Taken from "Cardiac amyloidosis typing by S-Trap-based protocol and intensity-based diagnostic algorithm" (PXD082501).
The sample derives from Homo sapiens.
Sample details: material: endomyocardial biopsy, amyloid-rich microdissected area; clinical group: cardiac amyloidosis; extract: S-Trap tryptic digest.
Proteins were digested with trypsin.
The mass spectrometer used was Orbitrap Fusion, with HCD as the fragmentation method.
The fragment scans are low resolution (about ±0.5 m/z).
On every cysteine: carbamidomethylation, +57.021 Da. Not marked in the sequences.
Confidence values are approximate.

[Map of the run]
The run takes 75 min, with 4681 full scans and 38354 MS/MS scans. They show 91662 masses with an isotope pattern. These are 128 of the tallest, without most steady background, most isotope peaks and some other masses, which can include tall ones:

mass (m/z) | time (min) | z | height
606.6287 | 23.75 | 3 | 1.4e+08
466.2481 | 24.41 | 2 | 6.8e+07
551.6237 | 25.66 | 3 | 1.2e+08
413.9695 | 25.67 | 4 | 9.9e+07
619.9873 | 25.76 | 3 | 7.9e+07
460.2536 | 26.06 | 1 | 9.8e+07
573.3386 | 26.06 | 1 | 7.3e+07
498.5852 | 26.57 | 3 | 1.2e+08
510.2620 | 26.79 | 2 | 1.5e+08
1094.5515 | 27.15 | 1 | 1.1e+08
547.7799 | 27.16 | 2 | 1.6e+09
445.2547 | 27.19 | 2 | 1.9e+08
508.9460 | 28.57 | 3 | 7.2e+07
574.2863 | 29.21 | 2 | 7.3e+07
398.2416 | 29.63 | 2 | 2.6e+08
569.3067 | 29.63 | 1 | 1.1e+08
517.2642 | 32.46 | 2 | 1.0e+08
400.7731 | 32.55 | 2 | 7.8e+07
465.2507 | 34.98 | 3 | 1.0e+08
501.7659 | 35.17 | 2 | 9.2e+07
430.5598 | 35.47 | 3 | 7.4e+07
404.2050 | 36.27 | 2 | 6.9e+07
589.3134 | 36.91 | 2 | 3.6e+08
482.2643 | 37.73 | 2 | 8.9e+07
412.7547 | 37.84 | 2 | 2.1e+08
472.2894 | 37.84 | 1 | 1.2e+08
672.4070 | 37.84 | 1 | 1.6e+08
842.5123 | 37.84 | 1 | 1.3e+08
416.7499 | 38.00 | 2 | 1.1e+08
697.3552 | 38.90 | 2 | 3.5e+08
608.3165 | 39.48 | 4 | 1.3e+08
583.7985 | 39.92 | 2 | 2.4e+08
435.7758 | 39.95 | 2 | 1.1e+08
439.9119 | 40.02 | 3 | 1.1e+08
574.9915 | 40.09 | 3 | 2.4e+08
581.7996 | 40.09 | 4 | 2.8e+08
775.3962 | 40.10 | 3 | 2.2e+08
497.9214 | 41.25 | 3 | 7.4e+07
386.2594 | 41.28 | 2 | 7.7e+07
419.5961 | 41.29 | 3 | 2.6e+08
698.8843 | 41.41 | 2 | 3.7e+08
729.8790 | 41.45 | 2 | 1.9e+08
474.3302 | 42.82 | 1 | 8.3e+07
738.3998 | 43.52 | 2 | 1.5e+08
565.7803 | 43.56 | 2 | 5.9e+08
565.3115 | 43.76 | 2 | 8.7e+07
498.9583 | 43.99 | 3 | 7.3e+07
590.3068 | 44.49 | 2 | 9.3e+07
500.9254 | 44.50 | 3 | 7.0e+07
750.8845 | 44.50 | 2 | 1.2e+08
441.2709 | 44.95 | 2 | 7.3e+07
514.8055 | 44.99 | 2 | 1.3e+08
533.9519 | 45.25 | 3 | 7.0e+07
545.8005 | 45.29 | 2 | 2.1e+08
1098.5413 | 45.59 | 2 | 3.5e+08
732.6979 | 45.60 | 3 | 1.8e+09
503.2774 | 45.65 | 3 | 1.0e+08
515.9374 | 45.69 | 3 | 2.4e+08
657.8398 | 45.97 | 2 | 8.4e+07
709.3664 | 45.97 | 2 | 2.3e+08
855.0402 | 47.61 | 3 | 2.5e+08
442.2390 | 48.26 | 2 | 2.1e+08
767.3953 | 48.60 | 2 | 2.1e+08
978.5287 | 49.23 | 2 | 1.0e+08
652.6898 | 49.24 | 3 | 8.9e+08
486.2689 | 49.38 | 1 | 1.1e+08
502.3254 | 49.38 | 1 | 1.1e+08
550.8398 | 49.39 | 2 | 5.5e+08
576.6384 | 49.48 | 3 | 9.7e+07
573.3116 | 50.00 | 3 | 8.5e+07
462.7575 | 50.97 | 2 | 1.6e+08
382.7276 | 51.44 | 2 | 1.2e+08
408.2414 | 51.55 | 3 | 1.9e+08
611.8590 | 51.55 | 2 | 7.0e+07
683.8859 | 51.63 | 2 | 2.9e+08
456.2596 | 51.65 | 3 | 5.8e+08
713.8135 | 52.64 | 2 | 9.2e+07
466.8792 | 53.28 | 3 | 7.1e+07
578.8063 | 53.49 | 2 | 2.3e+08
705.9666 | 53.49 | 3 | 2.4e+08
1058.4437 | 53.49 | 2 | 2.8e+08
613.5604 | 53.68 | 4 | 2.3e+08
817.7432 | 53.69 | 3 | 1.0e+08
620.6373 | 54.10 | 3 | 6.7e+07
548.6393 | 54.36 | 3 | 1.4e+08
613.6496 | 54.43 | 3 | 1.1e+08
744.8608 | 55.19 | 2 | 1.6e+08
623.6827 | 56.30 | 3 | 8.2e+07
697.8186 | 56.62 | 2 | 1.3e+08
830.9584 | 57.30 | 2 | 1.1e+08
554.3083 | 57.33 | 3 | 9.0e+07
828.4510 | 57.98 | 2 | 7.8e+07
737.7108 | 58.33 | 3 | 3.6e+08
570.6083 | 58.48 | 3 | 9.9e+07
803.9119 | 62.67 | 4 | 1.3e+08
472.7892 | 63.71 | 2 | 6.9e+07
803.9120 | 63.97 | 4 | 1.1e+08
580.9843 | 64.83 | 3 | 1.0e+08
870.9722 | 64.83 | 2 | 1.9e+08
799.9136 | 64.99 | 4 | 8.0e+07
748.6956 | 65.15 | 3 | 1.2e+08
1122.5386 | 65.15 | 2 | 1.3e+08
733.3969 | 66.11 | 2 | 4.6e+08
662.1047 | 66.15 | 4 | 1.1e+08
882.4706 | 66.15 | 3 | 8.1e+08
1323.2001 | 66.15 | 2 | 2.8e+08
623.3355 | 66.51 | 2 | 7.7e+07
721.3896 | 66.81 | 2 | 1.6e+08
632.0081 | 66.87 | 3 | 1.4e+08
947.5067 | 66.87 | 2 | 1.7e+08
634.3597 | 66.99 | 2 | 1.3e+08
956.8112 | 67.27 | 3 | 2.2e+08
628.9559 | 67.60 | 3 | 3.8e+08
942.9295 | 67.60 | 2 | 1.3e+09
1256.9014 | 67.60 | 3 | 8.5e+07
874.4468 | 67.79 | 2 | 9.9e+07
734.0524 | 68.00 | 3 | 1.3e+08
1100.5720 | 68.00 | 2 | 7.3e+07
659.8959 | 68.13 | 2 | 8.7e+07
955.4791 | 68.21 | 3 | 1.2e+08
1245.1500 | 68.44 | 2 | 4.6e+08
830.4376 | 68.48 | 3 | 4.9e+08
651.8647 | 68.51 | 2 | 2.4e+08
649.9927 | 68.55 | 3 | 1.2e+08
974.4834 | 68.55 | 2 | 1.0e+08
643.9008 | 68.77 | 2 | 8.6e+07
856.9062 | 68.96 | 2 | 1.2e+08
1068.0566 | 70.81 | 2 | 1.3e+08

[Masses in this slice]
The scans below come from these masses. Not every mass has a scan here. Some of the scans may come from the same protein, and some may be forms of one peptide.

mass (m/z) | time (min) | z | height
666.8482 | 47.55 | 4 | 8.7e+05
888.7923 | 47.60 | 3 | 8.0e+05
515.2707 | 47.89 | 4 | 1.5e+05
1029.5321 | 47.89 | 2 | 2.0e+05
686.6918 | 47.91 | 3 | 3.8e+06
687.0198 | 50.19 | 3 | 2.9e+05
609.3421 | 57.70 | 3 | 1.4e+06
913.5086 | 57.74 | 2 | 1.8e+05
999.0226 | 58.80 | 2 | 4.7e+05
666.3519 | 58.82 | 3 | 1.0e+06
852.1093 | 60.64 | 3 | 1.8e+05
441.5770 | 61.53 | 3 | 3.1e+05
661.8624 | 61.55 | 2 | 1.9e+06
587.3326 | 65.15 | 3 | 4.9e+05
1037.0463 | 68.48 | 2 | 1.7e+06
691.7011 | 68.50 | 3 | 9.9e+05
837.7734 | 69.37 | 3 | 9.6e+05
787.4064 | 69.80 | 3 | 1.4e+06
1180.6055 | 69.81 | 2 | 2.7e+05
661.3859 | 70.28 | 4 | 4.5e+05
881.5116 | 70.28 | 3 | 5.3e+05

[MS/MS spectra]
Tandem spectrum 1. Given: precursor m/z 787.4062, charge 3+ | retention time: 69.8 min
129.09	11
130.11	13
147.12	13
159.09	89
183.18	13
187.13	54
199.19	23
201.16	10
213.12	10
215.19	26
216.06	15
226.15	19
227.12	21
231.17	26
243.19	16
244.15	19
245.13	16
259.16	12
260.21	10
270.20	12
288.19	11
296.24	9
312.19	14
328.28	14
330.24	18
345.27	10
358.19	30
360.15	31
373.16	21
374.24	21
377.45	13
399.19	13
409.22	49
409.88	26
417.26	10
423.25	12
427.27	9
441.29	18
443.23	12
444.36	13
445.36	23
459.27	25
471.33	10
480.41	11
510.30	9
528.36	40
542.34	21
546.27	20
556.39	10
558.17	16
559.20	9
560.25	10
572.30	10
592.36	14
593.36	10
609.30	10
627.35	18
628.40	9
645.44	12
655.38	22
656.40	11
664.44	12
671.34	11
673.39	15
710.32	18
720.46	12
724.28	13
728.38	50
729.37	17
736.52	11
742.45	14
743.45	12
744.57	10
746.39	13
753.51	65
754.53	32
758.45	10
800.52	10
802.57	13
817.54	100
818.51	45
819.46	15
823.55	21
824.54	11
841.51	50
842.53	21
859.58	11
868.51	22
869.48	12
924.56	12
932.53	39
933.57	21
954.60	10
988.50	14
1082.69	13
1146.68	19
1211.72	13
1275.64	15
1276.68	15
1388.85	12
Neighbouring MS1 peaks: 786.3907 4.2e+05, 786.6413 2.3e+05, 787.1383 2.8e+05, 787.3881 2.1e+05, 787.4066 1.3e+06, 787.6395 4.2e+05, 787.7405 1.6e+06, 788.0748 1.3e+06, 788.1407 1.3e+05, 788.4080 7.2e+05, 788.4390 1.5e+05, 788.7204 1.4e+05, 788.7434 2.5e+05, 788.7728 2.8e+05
Putative peptide: SVTEEVTIIIEDVDPQM(ox)ANLK (confidence 0.99)
From: Titin (TTN, Q8WZ42)
Assignments: 147.12 -> y1; 445.36 -> y4; 592.36 -> y5; 720.46 -> y6; 817.54 -> y7; 409.22 -> y7²⁺; 932.53 -> y8; 1146.68 -> y10; 1275.64 -> y11; 1388.85 -> y12; 187.13 -> b2; 288.19 -> b3; 417.26 -> b4; 546.27 -> b5; 645.44 -> b6; 746.39 -> b7; 859.58 -> b8; 243.19 -> y2-NH3; 270.20 -> b3-H2O; 399.19 -> b4-H2O; 528.36 -> b5-H2O; 627.35 -> b6-H2O; 728.38 -> b7-H2O; 841.51 -> b8-H2O; 954.60 -> b9-H2O; 159.09 -> a2; 628.40 -> b6-H2O+i; 729.37 -> b7-H2O+i; 818.51 -> y7+i; 842.53 -> b8-H2O+i; 933.57 -> y8+i; 1276.68 -> y11+i

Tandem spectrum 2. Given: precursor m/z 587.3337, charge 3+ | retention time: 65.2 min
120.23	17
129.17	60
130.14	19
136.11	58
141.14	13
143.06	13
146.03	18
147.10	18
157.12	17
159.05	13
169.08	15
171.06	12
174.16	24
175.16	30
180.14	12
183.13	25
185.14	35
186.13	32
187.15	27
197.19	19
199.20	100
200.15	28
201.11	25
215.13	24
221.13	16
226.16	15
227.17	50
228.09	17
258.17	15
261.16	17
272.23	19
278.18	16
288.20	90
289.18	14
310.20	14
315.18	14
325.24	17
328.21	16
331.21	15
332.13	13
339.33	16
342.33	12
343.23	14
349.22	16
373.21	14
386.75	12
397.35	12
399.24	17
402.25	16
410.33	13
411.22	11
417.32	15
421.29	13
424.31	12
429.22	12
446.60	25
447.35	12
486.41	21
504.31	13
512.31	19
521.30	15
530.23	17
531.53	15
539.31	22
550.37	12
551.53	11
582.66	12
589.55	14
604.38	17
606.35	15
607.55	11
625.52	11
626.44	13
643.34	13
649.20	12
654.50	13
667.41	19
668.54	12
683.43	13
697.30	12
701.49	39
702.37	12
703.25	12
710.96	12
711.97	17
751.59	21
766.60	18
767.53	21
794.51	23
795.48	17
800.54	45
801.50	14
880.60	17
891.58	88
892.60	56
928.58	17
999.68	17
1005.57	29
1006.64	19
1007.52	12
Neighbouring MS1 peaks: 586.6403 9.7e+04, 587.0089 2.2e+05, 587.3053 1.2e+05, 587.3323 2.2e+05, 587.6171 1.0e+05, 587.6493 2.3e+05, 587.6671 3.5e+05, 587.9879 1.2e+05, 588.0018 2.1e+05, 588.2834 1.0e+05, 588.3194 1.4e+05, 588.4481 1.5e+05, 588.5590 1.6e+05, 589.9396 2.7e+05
Putative peptide: LILTEGKNPPFFDIR (confidence 0.99)
From: Titin (TTN, Q8WZ42)
Assignments: 175.16 -> y1; 288.20 -> y2; 550.37 -> y4; 794.51 -> y6; 891.58 -> y7; 1005.57 -> y8; 710.96 -> y12²⁺; 767.53 -> y13²⁺; 227.17 -> b2; 157.12 -> y1-H2O; 199.20 -> a2; 120.23 -> F immonium; 892.60 -> y7+i; 1006.64 -> y8+i

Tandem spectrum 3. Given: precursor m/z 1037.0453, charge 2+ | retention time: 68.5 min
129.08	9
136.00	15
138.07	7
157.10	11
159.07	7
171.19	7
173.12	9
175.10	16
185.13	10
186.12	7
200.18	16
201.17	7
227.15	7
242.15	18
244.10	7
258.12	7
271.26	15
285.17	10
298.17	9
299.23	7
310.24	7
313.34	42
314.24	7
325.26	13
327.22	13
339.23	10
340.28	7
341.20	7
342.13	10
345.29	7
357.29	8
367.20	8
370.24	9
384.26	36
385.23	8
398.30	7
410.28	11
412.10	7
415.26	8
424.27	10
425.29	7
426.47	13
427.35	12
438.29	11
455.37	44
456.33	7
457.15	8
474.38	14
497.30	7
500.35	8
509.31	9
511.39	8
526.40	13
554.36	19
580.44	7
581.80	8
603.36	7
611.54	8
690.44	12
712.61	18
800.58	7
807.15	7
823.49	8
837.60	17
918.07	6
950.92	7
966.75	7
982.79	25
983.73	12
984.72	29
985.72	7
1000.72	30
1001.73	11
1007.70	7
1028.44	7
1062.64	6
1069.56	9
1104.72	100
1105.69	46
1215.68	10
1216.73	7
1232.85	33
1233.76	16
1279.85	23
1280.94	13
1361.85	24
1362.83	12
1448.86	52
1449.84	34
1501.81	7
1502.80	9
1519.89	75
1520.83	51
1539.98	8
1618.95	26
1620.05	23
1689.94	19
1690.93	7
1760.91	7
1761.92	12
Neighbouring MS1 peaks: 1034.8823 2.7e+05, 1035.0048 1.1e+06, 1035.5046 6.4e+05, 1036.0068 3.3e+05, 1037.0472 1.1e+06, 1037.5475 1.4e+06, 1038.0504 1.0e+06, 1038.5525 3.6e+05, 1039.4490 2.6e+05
Putative peptide: ALQAAVASEQPGLFSEWLR (confidence 0.99)
From: Titin (TTN, Q8WZ42)
Assignments: 175.10 -> y1; 474.38 -> y3; 603.36 -> y4; 690.44 -> y5; 837.60 -> y6; 1007.70 -> y8; 1104.72 -> y9; 1232.85 -> y10; 1361.85 -> y11; 1448.86 -> y12; 1519.89 -> y13; 1618.95 -> y14; 1689.94 -> y15; 1760.91 -> y16; 185.13 -> b2; 313.34 -> b3; 384.26 -> b4; 455.37 -> b5; 554.36 -> b6; 712.61 -> b8; 271.26 -> y2-NH3; 1215.68 -> y10-NH3; 1501.81 -> y13-H2O; 1502.80 -> y13-NH3; 367.20 -> b4-NH3; 438.29 -> b5-NH3; 823.49 -> b9-H2O; 526.40 -> a6; 159.07 -> W immonium; 385.23 -> b4+i; 1105.69 -> y9+i; 1216.73 -> y10-NH3+i; 1233.76 -> y10+i; 1362.83 -> y11+i; 1449.84 -> y12+i; 1520.83 -> y13+i; 1620.05 -> y14+i; 1690.93 -> y15+i

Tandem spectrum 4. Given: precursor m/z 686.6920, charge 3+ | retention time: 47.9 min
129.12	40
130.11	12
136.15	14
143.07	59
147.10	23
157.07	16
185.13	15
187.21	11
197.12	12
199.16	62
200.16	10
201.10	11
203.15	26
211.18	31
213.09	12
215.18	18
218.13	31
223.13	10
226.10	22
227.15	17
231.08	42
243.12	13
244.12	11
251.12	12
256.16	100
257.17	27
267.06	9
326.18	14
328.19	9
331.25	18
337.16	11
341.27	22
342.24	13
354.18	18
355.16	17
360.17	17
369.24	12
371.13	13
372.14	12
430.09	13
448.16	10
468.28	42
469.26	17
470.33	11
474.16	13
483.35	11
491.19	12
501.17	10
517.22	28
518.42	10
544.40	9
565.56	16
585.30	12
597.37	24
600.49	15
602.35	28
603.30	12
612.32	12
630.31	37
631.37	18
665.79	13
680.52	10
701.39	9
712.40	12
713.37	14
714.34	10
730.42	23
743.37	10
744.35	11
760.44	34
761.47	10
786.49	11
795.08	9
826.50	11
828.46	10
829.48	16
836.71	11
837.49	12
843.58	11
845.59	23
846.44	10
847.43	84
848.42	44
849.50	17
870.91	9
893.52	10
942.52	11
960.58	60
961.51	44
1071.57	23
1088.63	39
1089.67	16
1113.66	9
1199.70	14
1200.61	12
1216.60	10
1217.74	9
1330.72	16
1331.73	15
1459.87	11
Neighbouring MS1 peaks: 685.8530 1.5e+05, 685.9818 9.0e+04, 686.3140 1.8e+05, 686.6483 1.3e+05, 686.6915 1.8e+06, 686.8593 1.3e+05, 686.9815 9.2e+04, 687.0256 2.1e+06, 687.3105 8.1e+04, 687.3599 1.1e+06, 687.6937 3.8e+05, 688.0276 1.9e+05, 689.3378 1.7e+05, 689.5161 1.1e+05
Putative peptide: AALITEENQQLSYEHIAK (confidence 0.99)
From: Titin (TTN, Q8WZ42)
Assignments: 147.10 -> y1; 218.13 -> y2; 331.25 -> y3; 468.28 -> y4; 597.37 -> y5; 760.44 -> y6; 847.43 -> y7; 960.58 -> y8; 1088.63 -> y9; 1216.60 -> y10; 1330.72 -> y11; 665.79 -> y11²⁺; 730.42 -> y12²⁺; 795.08 -> y13²⁺; 845.59 -> y14²⁺; 143.07 -> b2; 256.16 -> b3; 369.24 -> b4; 129.12 -> y1-H2O; 201.10 -> y2-NH3; 743.37 -> y6-NH3; 1071.57 -> y9-NH3; 341.27 -> a4; 136.15 -> Y immonium; 469.26 -> y4+i; 761.47 -> y6+i; 848.42 -> y7+i; 961.51 -> y8+i; 1089.67 -> y9+i; 1217.74 -> y10+i; 1331.73 -> y11+i

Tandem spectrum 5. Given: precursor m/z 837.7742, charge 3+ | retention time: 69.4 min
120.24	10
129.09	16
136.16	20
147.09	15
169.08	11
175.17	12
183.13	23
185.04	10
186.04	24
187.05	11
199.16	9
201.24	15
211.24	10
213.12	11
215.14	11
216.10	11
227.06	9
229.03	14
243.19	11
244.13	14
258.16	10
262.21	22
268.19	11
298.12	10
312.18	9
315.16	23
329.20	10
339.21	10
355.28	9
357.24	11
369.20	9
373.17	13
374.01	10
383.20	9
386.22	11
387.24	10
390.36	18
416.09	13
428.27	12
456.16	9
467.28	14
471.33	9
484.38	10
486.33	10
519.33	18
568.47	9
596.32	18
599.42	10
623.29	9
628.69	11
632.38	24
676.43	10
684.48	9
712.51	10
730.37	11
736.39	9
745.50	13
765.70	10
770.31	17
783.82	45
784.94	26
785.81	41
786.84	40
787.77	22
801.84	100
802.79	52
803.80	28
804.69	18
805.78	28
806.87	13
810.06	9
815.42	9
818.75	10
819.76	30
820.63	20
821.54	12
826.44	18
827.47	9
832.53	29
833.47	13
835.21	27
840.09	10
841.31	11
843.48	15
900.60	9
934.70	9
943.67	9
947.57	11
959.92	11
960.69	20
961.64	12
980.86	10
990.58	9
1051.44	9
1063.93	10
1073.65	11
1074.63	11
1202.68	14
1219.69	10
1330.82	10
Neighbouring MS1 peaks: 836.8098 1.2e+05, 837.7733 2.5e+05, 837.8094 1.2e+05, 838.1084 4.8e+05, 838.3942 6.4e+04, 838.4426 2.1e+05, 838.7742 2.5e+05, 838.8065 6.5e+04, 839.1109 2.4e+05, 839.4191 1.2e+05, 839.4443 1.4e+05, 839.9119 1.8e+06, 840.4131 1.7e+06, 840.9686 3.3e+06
Putative peptide: ANELSSQLPLGAQELQSILEQDK (confidence 0.99)
From: Titin (TTN, Q8WZ42)
Assignments: 147.09 -> y1; 262.21 -> y2; 390.36 -> y3; 519.33 -> y4; 632.38 -> y5; 745.50 -> y6; 832.53 -> y7; 960.69 -> y8; 1073.65 -> y9; 1202.68 -> y10; 1330.82 -> y11; 835.21 -> y15²⁺; 315.16 -> b3; 428.27 -> b4; 730.37 -> b7; 843.48 -> b8; 298.12 -> b3-NH3; 833.47 -> y7+i; 961.64 -> y8+i

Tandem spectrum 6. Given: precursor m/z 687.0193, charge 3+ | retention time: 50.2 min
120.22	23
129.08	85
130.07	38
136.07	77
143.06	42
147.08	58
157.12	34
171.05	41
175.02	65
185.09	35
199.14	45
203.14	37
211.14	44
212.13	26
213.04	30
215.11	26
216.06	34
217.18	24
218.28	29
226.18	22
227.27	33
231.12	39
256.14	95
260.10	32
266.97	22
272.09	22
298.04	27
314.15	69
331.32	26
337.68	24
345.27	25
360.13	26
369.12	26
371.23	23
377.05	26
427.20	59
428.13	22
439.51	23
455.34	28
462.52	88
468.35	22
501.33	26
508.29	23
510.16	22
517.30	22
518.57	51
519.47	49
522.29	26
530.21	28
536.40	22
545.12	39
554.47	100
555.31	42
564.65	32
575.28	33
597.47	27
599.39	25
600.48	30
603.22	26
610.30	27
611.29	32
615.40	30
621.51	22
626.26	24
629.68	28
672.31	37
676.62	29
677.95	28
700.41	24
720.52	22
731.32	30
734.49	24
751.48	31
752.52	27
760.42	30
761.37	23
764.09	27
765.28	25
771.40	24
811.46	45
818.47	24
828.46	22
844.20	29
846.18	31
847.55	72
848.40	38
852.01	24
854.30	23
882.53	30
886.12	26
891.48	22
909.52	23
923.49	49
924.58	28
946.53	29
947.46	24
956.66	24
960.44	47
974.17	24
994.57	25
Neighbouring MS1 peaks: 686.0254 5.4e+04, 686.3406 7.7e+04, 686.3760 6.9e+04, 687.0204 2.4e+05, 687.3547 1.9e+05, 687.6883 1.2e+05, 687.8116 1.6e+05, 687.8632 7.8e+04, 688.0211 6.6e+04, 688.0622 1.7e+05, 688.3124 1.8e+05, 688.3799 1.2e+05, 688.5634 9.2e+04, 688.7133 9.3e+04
Relative to scan 4, the neutral mass is about 0.98 Da heavier. Recurring here: scan 4's b2, b3, y1, y3, y4, y6, y7 and y8.
Putative peptide: AALITEEN(deam)QQLSYEHIAK (confidence 0.55); else AALITEENQQ(deam)LSYEHIAK (confidence 0.20); else AALITEENQ(deam)QLSYEHIAK (confidence 0.20)
Localization is not certain.
From: Titin (TTN, Q8WZ42)
Assignments, taking the likeliest candidate: 147.08 -> y1; 331.32 -> y3; 468.35 -> y4; 760.42 -> y6; 847.55 -> y7; 960.44 -> y8; 545.12 -> y9²⁺; 731.32 -> y12²⁺; 846.18 -> y14²⁺; 994.57 -> y17²⁺; 143.06 -> b2; 256.14 -> b3; 599.39 -> b6; 129.08 -> y1-H2O; 700.41 -> a7; 136.07 -> Y immonium; 848.40 -> y7+i

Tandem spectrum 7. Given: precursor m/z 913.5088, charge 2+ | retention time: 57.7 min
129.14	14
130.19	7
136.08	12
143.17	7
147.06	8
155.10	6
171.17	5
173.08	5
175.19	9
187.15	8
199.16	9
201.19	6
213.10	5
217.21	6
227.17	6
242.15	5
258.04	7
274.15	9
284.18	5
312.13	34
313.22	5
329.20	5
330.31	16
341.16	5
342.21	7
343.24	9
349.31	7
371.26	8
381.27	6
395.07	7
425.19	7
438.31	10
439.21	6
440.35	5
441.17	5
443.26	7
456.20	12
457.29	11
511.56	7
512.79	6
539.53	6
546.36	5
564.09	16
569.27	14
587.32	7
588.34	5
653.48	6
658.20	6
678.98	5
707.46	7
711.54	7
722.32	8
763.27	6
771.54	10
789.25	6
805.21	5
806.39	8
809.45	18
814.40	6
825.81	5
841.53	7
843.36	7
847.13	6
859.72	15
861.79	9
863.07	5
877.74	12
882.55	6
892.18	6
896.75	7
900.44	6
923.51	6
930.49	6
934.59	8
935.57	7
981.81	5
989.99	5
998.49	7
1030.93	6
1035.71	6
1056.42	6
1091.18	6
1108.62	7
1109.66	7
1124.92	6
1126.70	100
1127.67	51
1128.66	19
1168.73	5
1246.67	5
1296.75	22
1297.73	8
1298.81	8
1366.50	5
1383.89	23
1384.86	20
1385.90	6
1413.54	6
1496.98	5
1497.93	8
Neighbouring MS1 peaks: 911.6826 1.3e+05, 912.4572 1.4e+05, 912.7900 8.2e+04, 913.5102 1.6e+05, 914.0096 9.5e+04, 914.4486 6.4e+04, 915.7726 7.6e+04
Putative peptide: ESLLSGIPEEQRLNLK (confidence 0.99)
From: Titin (TTN, Q8WZ42)
Assignments: 147.06 -> y1; 771.54 -> y6; 1126.70 -> y9; 564.09 -> y9²⁺; 1296.75 -> y11; 1383.89 -> y12; 1496.98 -> y13; 217.21 -> b2; 330.31 -> b3; 443.26 -> b4; 587.32 -> b6; 129.14 -> y1-H2O; 882.55 -> y7-H2O; 1108.62 -> y9-H2O; 1109.66 -> y9-NH3; 199.16 -> b2-H2O; 312.13 -> b3-H2O; 569.27 -> b6-H2O; 1127.67 -> y9+i; 1297.73 -> y11+i; 1384.86 -> y12+i

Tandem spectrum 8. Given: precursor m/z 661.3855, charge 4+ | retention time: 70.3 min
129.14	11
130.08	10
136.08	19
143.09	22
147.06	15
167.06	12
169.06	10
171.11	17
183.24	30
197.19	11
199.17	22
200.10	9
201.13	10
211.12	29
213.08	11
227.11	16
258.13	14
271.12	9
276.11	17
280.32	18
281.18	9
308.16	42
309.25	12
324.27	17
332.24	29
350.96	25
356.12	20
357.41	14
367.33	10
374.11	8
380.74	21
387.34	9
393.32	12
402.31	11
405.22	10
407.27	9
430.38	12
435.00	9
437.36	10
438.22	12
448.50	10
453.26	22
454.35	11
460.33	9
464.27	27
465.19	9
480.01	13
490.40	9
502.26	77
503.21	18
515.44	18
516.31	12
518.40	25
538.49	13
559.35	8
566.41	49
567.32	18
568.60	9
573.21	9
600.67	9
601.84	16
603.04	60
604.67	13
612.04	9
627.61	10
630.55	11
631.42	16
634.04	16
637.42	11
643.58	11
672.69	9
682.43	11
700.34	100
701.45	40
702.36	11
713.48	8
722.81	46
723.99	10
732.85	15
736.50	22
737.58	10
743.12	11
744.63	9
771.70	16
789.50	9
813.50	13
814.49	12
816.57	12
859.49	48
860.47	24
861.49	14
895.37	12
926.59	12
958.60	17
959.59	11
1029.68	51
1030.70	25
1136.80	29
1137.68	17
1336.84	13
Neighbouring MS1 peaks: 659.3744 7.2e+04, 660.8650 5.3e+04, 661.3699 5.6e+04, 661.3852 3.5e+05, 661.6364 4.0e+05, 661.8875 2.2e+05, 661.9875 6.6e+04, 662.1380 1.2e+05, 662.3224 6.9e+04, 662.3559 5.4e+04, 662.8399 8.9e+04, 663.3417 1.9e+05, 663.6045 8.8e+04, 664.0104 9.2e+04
Putative peptide: AVPPEEIPPVVAPPIPLLLPTPEEK (confidence 0.99)
From: Titin (TTN, Q8WZ42)
Assignments: 147.06 -> y1; 276.11 -> y2; 405.22 -> y3; 502.26 -> y4; 603.04 -> y5; 700.34 -> y6; 813.50 -> y7; 926.59 -> y8; 1136.80 -> y10; 722.81 -> y13²⁺; 171.11 -> b2; 736.50 -> b7; 1029.68 -> b10; 600.67 -> b12²⁺; 859.49 -> b17²⁺; 129.14 -> y1-H2O; 682.43 -> y6-H2O; 143.09 -> a2; 503.21 -> y4+i; 701.45 -> y6+i; 737.58 -> b7+i; 1030.70 -> b10+i; 1137.68 -> y10+i

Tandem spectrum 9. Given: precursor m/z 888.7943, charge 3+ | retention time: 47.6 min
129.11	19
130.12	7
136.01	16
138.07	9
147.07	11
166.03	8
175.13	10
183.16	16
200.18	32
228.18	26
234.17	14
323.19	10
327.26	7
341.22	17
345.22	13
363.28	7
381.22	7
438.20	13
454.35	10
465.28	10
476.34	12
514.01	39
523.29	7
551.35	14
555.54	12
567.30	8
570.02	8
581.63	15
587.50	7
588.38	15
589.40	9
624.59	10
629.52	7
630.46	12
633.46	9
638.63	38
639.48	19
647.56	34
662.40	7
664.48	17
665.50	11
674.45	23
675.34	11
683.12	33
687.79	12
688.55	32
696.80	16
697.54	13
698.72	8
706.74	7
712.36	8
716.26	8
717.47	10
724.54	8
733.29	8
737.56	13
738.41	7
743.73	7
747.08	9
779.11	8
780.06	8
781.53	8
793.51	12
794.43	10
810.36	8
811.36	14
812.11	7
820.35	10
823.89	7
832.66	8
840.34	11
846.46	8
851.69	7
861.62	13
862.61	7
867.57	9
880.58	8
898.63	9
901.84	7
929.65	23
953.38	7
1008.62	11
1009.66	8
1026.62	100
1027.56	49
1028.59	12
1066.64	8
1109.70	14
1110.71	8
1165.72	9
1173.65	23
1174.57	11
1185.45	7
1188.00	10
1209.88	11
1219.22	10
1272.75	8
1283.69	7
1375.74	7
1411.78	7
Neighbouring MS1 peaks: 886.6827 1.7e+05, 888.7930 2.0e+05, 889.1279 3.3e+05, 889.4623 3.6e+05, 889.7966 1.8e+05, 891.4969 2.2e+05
Putative peptide: QVLLKEEHSDNVVM(ox)PPDQIIESK (confidence 0.99)
From: Titin (TTN, Q8WZ42)
Assignments: 147.07 -> y1; 234.17 -> y2; 363.28 -> y3; 476.34 -> y4; 589.40 -> y5; 717.47 -> y6; 929.65 -> y8; 1026.62 -> y9; 514.01 -> y9²⁺; 1173.65 -> y10; 587.50 -> y10²⁺; 1272.75 -> y11; 743.73 -> y13²⁺; 1219.22 -> y21²⁺; 846.46 -> y22³⁺; 228.18 -> b2; 341.22 -> b3; 454.35 -> b4; 647.56 -> b11²⁺; 696.80 -> b12²⁺; 129.11 -> y1-H2O; 345.22 -> y3-H2O; 1008.62 -> y9-H2O; 323.19 -> b3-H2O; 638.63 -> b11-H2O²⁺; 1375.74 -> b12-NH3; 737.56 -> b13-H2O²⁺; 200.18 -> a2; 465.28 -> y8²⁺ or b12³⁺; 1009.66 -> y9-H2O+i; 1027.56 -> y9+i; 1174.57 -> y10+i

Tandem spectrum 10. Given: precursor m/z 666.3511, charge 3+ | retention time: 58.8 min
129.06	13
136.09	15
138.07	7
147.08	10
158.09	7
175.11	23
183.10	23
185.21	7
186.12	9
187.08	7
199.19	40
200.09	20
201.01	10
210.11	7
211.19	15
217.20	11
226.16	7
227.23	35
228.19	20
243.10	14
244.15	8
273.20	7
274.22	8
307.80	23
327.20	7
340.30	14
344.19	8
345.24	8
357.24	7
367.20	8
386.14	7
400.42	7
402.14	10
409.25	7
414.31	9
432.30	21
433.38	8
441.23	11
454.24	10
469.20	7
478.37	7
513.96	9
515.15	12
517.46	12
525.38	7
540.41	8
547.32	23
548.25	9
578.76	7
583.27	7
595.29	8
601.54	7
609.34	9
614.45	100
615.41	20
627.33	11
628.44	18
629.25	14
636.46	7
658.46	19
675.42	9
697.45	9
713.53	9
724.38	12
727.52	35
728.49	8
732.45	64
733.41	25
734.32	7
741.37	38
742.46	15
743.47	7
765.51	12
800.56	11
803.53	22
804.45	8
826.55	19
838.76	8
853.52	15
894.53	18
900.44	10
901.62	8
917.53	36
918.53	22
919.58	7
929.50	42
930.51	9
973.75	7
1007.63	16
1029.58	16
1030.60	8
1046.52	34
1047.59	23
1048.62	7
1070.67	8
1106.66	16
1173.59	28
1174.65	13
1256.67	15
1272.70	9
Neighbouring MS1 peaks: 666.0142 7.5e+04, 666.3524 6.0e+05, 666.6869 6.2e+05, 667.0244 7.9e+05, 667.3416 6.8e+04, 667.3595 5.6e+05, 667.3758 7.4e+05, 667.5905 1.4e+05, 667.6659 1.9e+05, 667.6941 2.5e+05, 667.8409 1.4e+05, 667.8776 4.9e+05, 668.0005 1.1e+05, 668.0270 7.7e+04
Putative peptide: ILIESANPLENAGQDSAVR (confidence 0.99)
From: Titin (TTN, Q8WZ42)
Assignments: 175.11 -> y1; 274.22 -> y2; 345.24 -> y3; 432.30 -> y4; 547.32 -> y5; 675.42 -> y6; 732.45 -> y7; 803.53 -> y8; 917.53 -> y9; 1046.52 -> y10; 1256.67 -> y12; 227.23 -> b2; 340.30 -> b3; 469.20 -> b4; 627.33 -> b6; 741.37 -> b7; 158.09 -> y1-NH3; 327.20 -> y3-H2O; 414.31 -> y4-H2O; 900.44 -> y9-NH3; 724.38 -> b7-NH3; 853.52 -> b17-H2O²⁺; 199.19 -> a2; 433.38 -> y4+i; 548.25 -> y5+i; 733.41 -> y7+i; 742.46 -> b7+i; 804.45 -> y8+i; 918.53 -> y9+i; 1047.59 -> y10+i

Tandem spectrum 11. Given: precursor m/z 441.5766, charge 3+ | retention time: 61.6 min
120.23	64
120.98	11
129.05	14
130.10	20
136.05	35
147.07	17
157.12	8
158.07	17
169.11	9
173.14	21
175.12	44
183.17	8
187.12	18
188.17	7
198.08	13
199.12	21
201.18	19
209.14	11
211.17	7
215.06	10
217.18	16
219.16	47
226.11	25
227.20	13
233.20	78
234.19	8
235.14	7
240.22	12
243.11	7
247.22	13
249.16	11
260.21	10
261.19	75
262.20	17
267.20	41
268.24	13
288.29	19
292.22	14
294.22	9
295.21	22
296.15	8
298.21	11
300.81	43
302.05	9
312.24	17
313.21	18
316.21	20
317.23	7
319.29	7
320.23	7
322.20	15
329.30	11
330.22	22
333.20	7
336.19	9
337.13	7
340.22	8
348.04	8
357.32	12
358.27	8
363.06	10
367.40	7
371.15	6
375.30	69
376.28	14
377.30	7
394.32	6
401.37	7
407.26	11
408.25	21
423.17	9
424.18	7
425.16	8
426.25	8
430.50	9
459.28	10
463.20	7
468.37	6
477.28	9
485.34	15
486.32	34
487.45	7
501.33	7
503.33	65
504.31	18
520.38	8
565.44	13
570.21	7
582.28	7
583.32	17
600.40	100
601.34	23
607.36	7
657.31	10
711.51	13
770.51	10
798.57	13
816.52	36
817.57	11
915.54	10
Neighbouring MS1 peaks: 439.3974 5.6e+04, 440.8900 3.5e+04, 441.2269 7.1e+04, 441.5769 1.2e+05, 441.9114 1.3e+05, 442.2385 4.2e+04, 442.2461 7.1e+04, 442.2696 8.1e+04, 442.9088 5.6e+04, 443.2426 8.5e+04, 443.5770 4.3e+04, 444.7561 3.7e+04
Putative peptide: LFFVSEPQSIR (confidence 0.99)
From: Titin (TTN, Q8WZ42)
Assignments: 175.12 -> y1; 288.29 -> y2; 375.30 -> y3; 503.33 -> y4; 600.40 -> y5; 300.81 -> y5²⁺; 816.52 -> y7; 915.54 -> y8; 261.19 -> b2; 408.25 -> b3; 157.12 -> y1-H2O; 485.34 -> y4-H2O; 486.32 -> y4-NH3; 233.20 -> a2; 120.23 -> F immonium; 376.28 -> y3+i; 487.45 -> y4-NH3+i; 504.31 -> y4+i; 601.34 -> y5+i; 817.57 -> y7+i

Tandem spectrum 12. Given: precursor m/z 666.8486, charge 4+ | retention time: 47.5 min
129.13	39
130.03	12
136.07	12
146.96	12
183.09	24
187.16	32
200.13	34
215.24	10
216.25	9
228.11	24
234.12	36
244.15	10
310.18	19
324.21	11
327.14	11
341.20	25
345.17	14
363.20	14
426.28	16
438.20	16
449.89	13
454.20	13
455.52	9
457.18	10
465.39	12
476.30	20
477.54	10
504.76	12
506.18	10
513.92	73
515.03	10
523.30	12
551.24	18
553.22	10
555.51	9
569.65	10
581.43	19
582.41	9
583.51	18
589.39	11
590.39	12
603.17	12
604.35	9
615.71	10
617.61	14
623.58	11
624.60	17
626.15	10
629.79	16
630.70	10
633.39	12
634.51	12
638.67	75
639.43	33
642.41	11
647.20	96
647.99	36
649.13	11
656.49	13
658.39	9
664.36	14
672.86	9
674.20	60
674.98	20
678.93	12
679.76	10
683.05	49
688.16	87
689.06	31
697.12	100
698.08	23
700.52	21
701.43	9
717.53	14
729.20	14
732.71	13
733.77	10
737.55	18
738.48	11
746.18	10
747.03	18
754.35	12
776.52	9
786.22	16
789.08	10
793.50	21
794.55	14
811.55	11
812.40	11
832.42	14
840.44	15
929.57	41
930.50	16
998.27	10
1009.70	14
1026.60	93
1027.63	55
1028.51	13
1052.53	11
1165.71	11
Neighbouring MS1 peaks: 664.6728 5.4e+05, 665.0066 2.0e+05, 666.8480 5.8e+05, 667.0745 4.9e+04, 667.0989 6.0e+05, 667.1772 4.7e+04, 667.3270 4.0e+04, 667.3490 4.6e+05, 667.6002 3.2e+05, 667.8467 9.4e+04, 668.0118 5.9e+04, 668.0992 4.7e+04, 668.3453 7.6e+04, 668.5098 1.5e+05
The same neutral mass as scan 9, in a different charge state and at about the same time. Recurring here: scan 9's y2, y3, y4, y5, y6, y8, y9 and y9²⁺.
Putative peptide: QVLLKEEHSDNVVM(ox)PPDQIIESK (confidence 0.90); else VQLLKEEHSDNVVM(ox)PPDQIIESK (confidence 0.05)
Two adjacent residues could be the other way round.
From: Titin (TTN, Q8WZ42)
Assignments, taking the likeliest candidate: 234.12 -> y2; 363.20 -> y3; 476.30 -> y4; 589.39 -> y5; 717.53 -> y6; 832.42 -> y7; 929.57 -> y8; 1026.60 -> y9; 513.92 -> y9²⁺; 228.11 -> b2; 341.20 -> b3; 590.39 -> b10²⁺; 647.20 -> b11²⁺; 697.12 -> b12²⁺; 129.13 -> y1-H2O; 345.17 -> y3-H2O; 324.21 -> b3-NH3; 200.13 -> a2; 930.50 -> y8+i; 1027.63 -> y9+i

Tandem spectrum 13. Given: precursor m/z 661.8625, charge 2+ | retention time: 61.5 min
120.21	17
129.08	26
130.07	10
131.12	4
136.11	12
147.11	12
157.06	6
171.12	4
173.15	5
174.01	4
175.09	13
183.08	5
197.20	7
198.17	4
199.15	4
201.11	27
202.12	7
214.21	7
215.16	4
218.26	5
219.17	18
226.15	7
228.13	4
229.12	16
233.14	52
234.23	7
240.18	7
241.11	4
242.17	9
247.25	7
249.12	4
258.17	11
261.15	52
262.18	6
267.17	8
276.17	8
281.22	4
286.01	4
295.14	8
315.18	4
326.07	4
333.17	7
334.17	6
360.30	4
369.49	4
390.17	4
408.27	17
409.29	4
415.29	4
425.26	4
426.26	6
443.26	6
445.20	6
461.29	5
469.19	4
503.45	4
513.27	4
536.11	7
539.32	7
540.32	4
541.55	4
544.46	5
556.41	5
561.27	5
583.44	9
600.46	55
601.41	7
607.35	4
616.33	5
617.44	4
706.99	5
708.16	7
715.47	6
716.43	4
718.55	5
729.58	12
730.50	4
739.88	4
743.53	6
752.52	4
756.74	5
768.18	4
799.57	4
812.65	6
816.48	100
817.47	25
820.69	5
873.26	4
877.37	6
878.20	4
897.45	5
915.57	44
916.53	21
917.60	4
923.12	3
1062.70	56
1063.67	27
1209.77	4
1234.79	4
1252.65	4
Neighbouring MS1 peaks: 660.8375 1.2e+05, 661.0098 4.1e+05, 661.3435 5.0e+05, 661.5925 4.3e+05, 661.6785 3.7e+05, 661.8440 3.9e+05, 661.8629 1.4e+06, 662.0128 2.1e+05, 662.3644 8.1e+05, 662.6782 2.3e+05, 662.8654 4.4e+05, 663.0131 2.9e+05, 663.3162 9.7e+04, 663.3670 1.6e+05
Same neutral mass as scan 11, in a different charge state and at about the same time. Recurring here: that scan's b2, b3, y1, y4, y5, y7 and y8.
Putative peptide: LFFVSEPQSIR (confidence 0.99)
From: Titin (TTN, Q8WZ42)
Assignments: 175.09 -> y1; 503.45 -> y4; 600.46 -> y5; 729.58 -> y6; 816.48 -> y7; 915.57 -> y8; 1062.70 -> y9; 1209.77 -> y10; 261.15 -> b2; 408.27 -> b3; 583.44 -> y5-NH3; 897.45 -> y8-H2O; 233.14 -> a2; 120.21 -> F immonium; 409.29 -> b3+i; 601.41 -> y5+i; 730.50 -> y6+i; 817.47 -> y7+i; 916.53 -> y8+i; 1063.67 -> y9+i

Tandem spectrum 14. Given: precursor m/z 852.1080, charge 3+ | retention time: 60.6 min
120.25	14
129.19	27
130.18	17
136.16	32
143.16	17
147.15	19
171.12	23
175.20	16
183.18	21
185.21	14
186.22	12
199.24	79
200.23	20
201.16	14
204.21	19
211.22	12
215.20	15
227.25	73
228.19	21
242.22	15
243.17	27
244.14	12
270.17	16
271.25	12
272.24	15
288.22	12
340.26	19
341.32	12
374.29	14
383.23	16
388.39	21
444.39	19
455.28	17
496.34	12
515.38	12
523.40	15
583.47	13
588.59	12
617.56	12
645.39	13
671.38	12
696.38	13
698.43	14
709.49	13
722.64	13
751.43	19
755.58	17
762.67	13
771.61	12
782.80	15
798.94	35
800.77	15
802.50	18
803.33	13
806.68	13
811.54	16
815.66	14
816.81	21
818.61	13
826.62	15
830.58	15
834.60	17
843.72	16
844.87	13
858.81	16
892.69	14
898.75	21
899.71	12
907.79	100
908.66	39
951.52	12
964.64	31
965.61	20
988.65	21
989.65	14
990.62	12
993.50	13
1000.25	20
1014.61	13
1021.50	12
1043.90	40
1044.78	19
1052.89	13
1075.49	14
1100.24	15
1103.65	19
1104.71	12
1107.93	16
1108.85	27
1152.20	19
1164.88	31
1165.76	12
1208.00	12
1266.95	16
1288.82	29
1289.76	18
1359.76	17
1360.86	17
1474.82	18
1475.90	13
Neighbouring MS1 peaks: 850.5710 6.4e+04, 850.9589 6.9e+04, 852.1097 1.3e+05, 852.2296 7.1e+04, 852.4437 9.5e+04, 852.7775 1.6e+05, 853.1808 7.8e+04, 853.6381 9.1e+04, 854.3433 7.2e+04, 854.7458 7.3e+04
Relative to scan 10, this peptide measures about 557.27 Da heavier. Recurring here: scan 10's b2 and b3. Shifted by that mass: that scan's y9 to 1474.82 (y14 here).
Putative peptide: ILIESANPLENAGQ(deam)DSAVRIEEGK (confidence 0.50); else ILIESANPLEN(deam)AGQDSAVRIEEGK (confidence 0.35); else something unlisted (confidence 0.15)
Localization is not certain.
From: Titin (TTN, Q8WZ42)
Assignments, taking the likeliest candidate: 147.15 -> y1; 204.21 -> y2; 830.58 -> y7; 988.65 -> y9; 1103.65 -> y10; 645.39 -> y12²⁺; 1474.82 -> y14; 802.50 -> y15²⁺; 907.79 -> y17²⁺; 964.64 -> y18²⁺; 1000.25 -> y19²⁺; 1043.90 -> y20²⁺; 1164.88 -> y22²⁺; 227.25 -> b2; 340.26 -> b3; 951.52 -> b9; 129.19 -> y1-H2O; 199.24 -> a2; 989.65 -> y9+i; 1104.71 -> y10+i; 1475.90 -> y14+i

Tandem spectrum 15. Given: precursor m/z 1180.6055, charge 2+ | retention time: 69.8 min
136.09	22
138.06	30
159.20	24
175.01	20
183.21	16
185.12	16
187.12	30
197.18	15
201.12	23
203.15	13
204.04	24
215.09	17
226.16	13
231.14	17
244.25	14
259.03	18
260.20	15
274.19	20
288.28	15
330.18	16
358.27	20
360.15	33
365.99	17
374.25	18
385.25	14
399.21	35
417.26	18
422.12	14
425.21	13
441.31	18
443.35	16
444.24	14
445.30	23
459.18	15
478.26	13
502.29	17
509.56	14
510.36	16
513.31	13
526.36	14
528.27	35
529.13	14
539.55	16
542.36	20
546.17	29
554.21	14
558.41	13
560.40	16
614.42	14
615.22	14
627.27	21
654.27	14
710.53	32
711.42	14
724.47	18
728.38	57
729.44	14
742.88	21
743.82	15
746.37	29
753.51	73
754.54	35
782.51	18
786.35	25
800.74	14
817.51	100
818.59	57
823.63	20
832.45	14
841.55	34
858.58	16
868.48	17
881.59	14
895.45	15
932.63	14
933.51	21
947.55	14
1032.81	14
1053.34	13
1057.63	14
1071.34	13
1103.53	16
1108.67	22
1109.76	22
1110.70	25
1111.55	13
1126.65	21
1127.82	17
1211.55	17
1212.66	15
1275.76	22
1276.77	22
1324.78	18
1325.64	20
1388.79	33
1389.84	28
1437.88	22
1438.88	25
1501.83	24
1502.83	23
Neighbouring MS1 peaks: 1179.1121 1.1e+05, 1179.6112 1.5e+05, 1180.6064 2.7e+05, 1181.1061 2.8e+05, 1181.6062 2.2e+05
The same neutral mass as scan 1, in a different charge state and at about the same time. Shared peaks include scan 1's b2, b3, b4, b5, b7, y4, y7 and y12.
Putative peptide: SVTEEVTIIIEDVDPQM(ox)ANLK (confidence 0.99)
From: Titin (TTN, Q8WZ42)
Assignments: 374.25 -> y3; 445.30 -> y4; 817.51 -> y7; 1388.79 -> y12; 1501.83 -> y13; 858.58 -> y15²⁺; 187.12 -> b2; 288.28 -> b3; 417.26 -> b4; 546.17 -> b5; 746.37 -> b7; 399.21 -> b4-H2O; 528.27 -> b5-H2O; 627.27 -> b6-H2O; 728.38 -> b7-H2O; 841.55 -> b8-H2O; 159.20 -> a2; 260.20 -> y2 or a3; 529.13 -> b5-H2O+i; 729.44 -> b7-H2O+i; 818.59 -> y7+i; 1389.84 -> y12+i; 1502.83 -> y13+i

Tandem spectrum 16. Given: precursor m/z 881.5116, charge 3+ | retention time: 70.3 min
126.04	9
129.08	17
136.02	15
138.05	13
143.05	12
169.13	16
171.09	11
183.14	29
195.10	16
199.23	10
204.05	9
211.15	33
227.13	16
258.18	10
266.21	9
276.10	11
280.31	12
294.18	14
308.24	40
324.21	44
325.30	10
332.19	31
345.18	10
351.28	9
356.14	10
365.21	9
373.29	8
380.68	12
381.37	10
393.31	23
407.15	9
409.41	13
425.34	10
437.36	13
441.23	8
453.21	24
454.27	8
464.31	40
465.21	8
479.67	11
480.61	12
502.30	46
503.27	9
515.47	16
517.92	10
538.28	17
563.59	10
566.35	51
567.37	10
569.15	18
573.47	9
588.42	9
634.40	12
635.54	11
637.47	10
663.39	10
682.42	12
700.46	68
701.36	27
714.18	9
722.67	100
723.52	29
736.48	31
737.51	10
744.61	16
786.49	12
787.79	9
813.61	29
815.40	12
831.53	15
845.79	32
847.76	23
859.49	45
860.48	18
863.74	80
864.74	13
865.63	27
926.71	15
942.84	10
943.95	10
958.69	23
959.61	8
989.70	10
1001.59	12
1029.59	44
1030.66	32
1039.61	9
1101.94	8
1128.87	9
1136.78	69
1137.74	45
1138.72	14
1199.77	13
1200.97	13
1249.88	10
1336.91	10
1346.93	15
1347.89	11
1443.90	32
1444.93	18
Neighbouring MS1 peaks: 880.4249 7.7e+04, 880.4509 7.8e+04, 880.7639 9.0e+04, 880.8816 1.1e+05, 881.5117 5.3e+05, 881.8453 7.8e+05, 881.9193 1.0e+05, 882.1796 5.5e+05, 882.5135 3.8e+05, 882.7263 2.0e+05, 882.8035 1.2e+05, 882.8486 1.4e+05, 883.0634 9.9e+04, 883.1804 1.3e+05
Same neutral mass as scan 8, in a different charge state and at about the same time. The peaks in common include that scan's b17²⁺, y2, y4, y6, y7, y8, y10 and y13²⁺.
Putative peptide: AVPPEEIPPVVAPPIPLLLPTPEEK (confidence 0.99)
From: Titin (TTN, Q8WZ42)
Assignments: 276.10 -> y2; 502.30 -> y4; 700.46 -> y6; 813.61 -> y7; 926.71 -> y8; 1039.61 -> y9; 1136.78 -> y10; 569.15 -> y10²⁺; 1249.88 -> y11; 1346.93 -> y12; 1443.90 -> y13; 722.67 -> y13²⁺; 365.21 -> b4; 736.48 -> b7; 1029.59 -> b10; 1199.77 -> b12; 859.49 -> b17²⁺; 258.18 -> y2-H2O; 682.42 -> y6-H2O; 503.27 -> y4+i; 701.36 -> y6+i; 737.51 -> b7+i; 1030.66 -> b10+i; 1137.74 -> y10+i; 1347.89 -> y12+i; 1444.93 -> y13+i

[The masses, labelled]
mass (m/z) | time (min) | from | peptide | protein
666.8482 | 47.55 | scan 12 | QVLLKEEHSDNVVM(ox)PPDQIIESK | TTN
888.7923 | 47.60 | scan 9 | QVLLKEEHSDNVVM(ox)PPDQIIESK | TTN
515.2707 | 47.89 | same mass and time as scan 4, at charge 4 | AALITEENQQLSYEHIAK | TTN
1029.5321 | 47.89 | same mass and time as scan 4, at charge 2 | AALITEENQQLSYEHIAK | TTN
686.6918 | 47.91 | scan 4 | AALITEENQQLSYEHIAK | TTN
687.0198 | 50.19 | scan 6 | AALITEEN(deam)QQLSYEHIAK (site uncertain) | TTN
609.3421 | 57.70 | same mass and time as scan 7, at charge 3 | ESLLSGIPEEQRLNLK | TTN
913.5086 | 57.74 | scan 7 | ESLLSGIPEEQRLNLK | TTN
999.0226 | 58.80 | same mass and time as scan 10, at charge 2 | ILIESANPLENAGQDSAVR | TTN
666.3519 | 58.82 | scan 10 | ILIESANPLENAGQDSAVR | TTN
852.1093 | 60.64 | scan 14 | ILIESANPLENAGQ(deam)DSAVRIEEGK (site uncertain) | TTN
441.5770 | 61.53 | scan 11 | LFFVSEPQSIR | TTN
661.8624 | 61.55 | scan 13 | LFFVSEPQSIR | TTN
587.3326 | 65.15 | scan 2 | LILTEGKNPPFFDIR | TTN
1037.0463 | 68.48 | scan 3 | ALQAAVASEQPGLFSEWLR | TTN
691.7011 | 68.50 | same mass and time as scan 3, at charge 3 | ALQAAVASEQPGLFSEWLR | TTN
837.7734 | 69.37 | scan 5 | ANELSSQLPLGAQELQSILEQDK | TTN
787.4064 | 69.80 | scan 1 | SVTEEVTIIIEDVDPQM(ox)ANLK | TTN
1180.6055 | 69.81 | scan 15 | SVTEEVTIIIEDVDPQM(ox)ANLK | TTN
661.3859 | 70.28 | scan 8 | AVPPEEIPPVVAPPIPLLLPTPEEK | TTN
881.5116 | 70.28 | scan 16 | AVPPEEIPPVVAPPIPLLLPTPEEK | TTN

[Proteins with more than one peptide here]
- Scans 1, 2, 3, 4, 5, 6, 7, 8, 9, 10, 11, 12, 13, 14, 15 and 16: 11 peptides of Titin (TTN, Q8WZ42). These scans cover residues 3765-3805, 3986-4009, 4021-4043, 4064-4079, 4085-4103, 4133-4153, 9071-9085, 9381-9391 and 9878-9902 of its 34350 residues.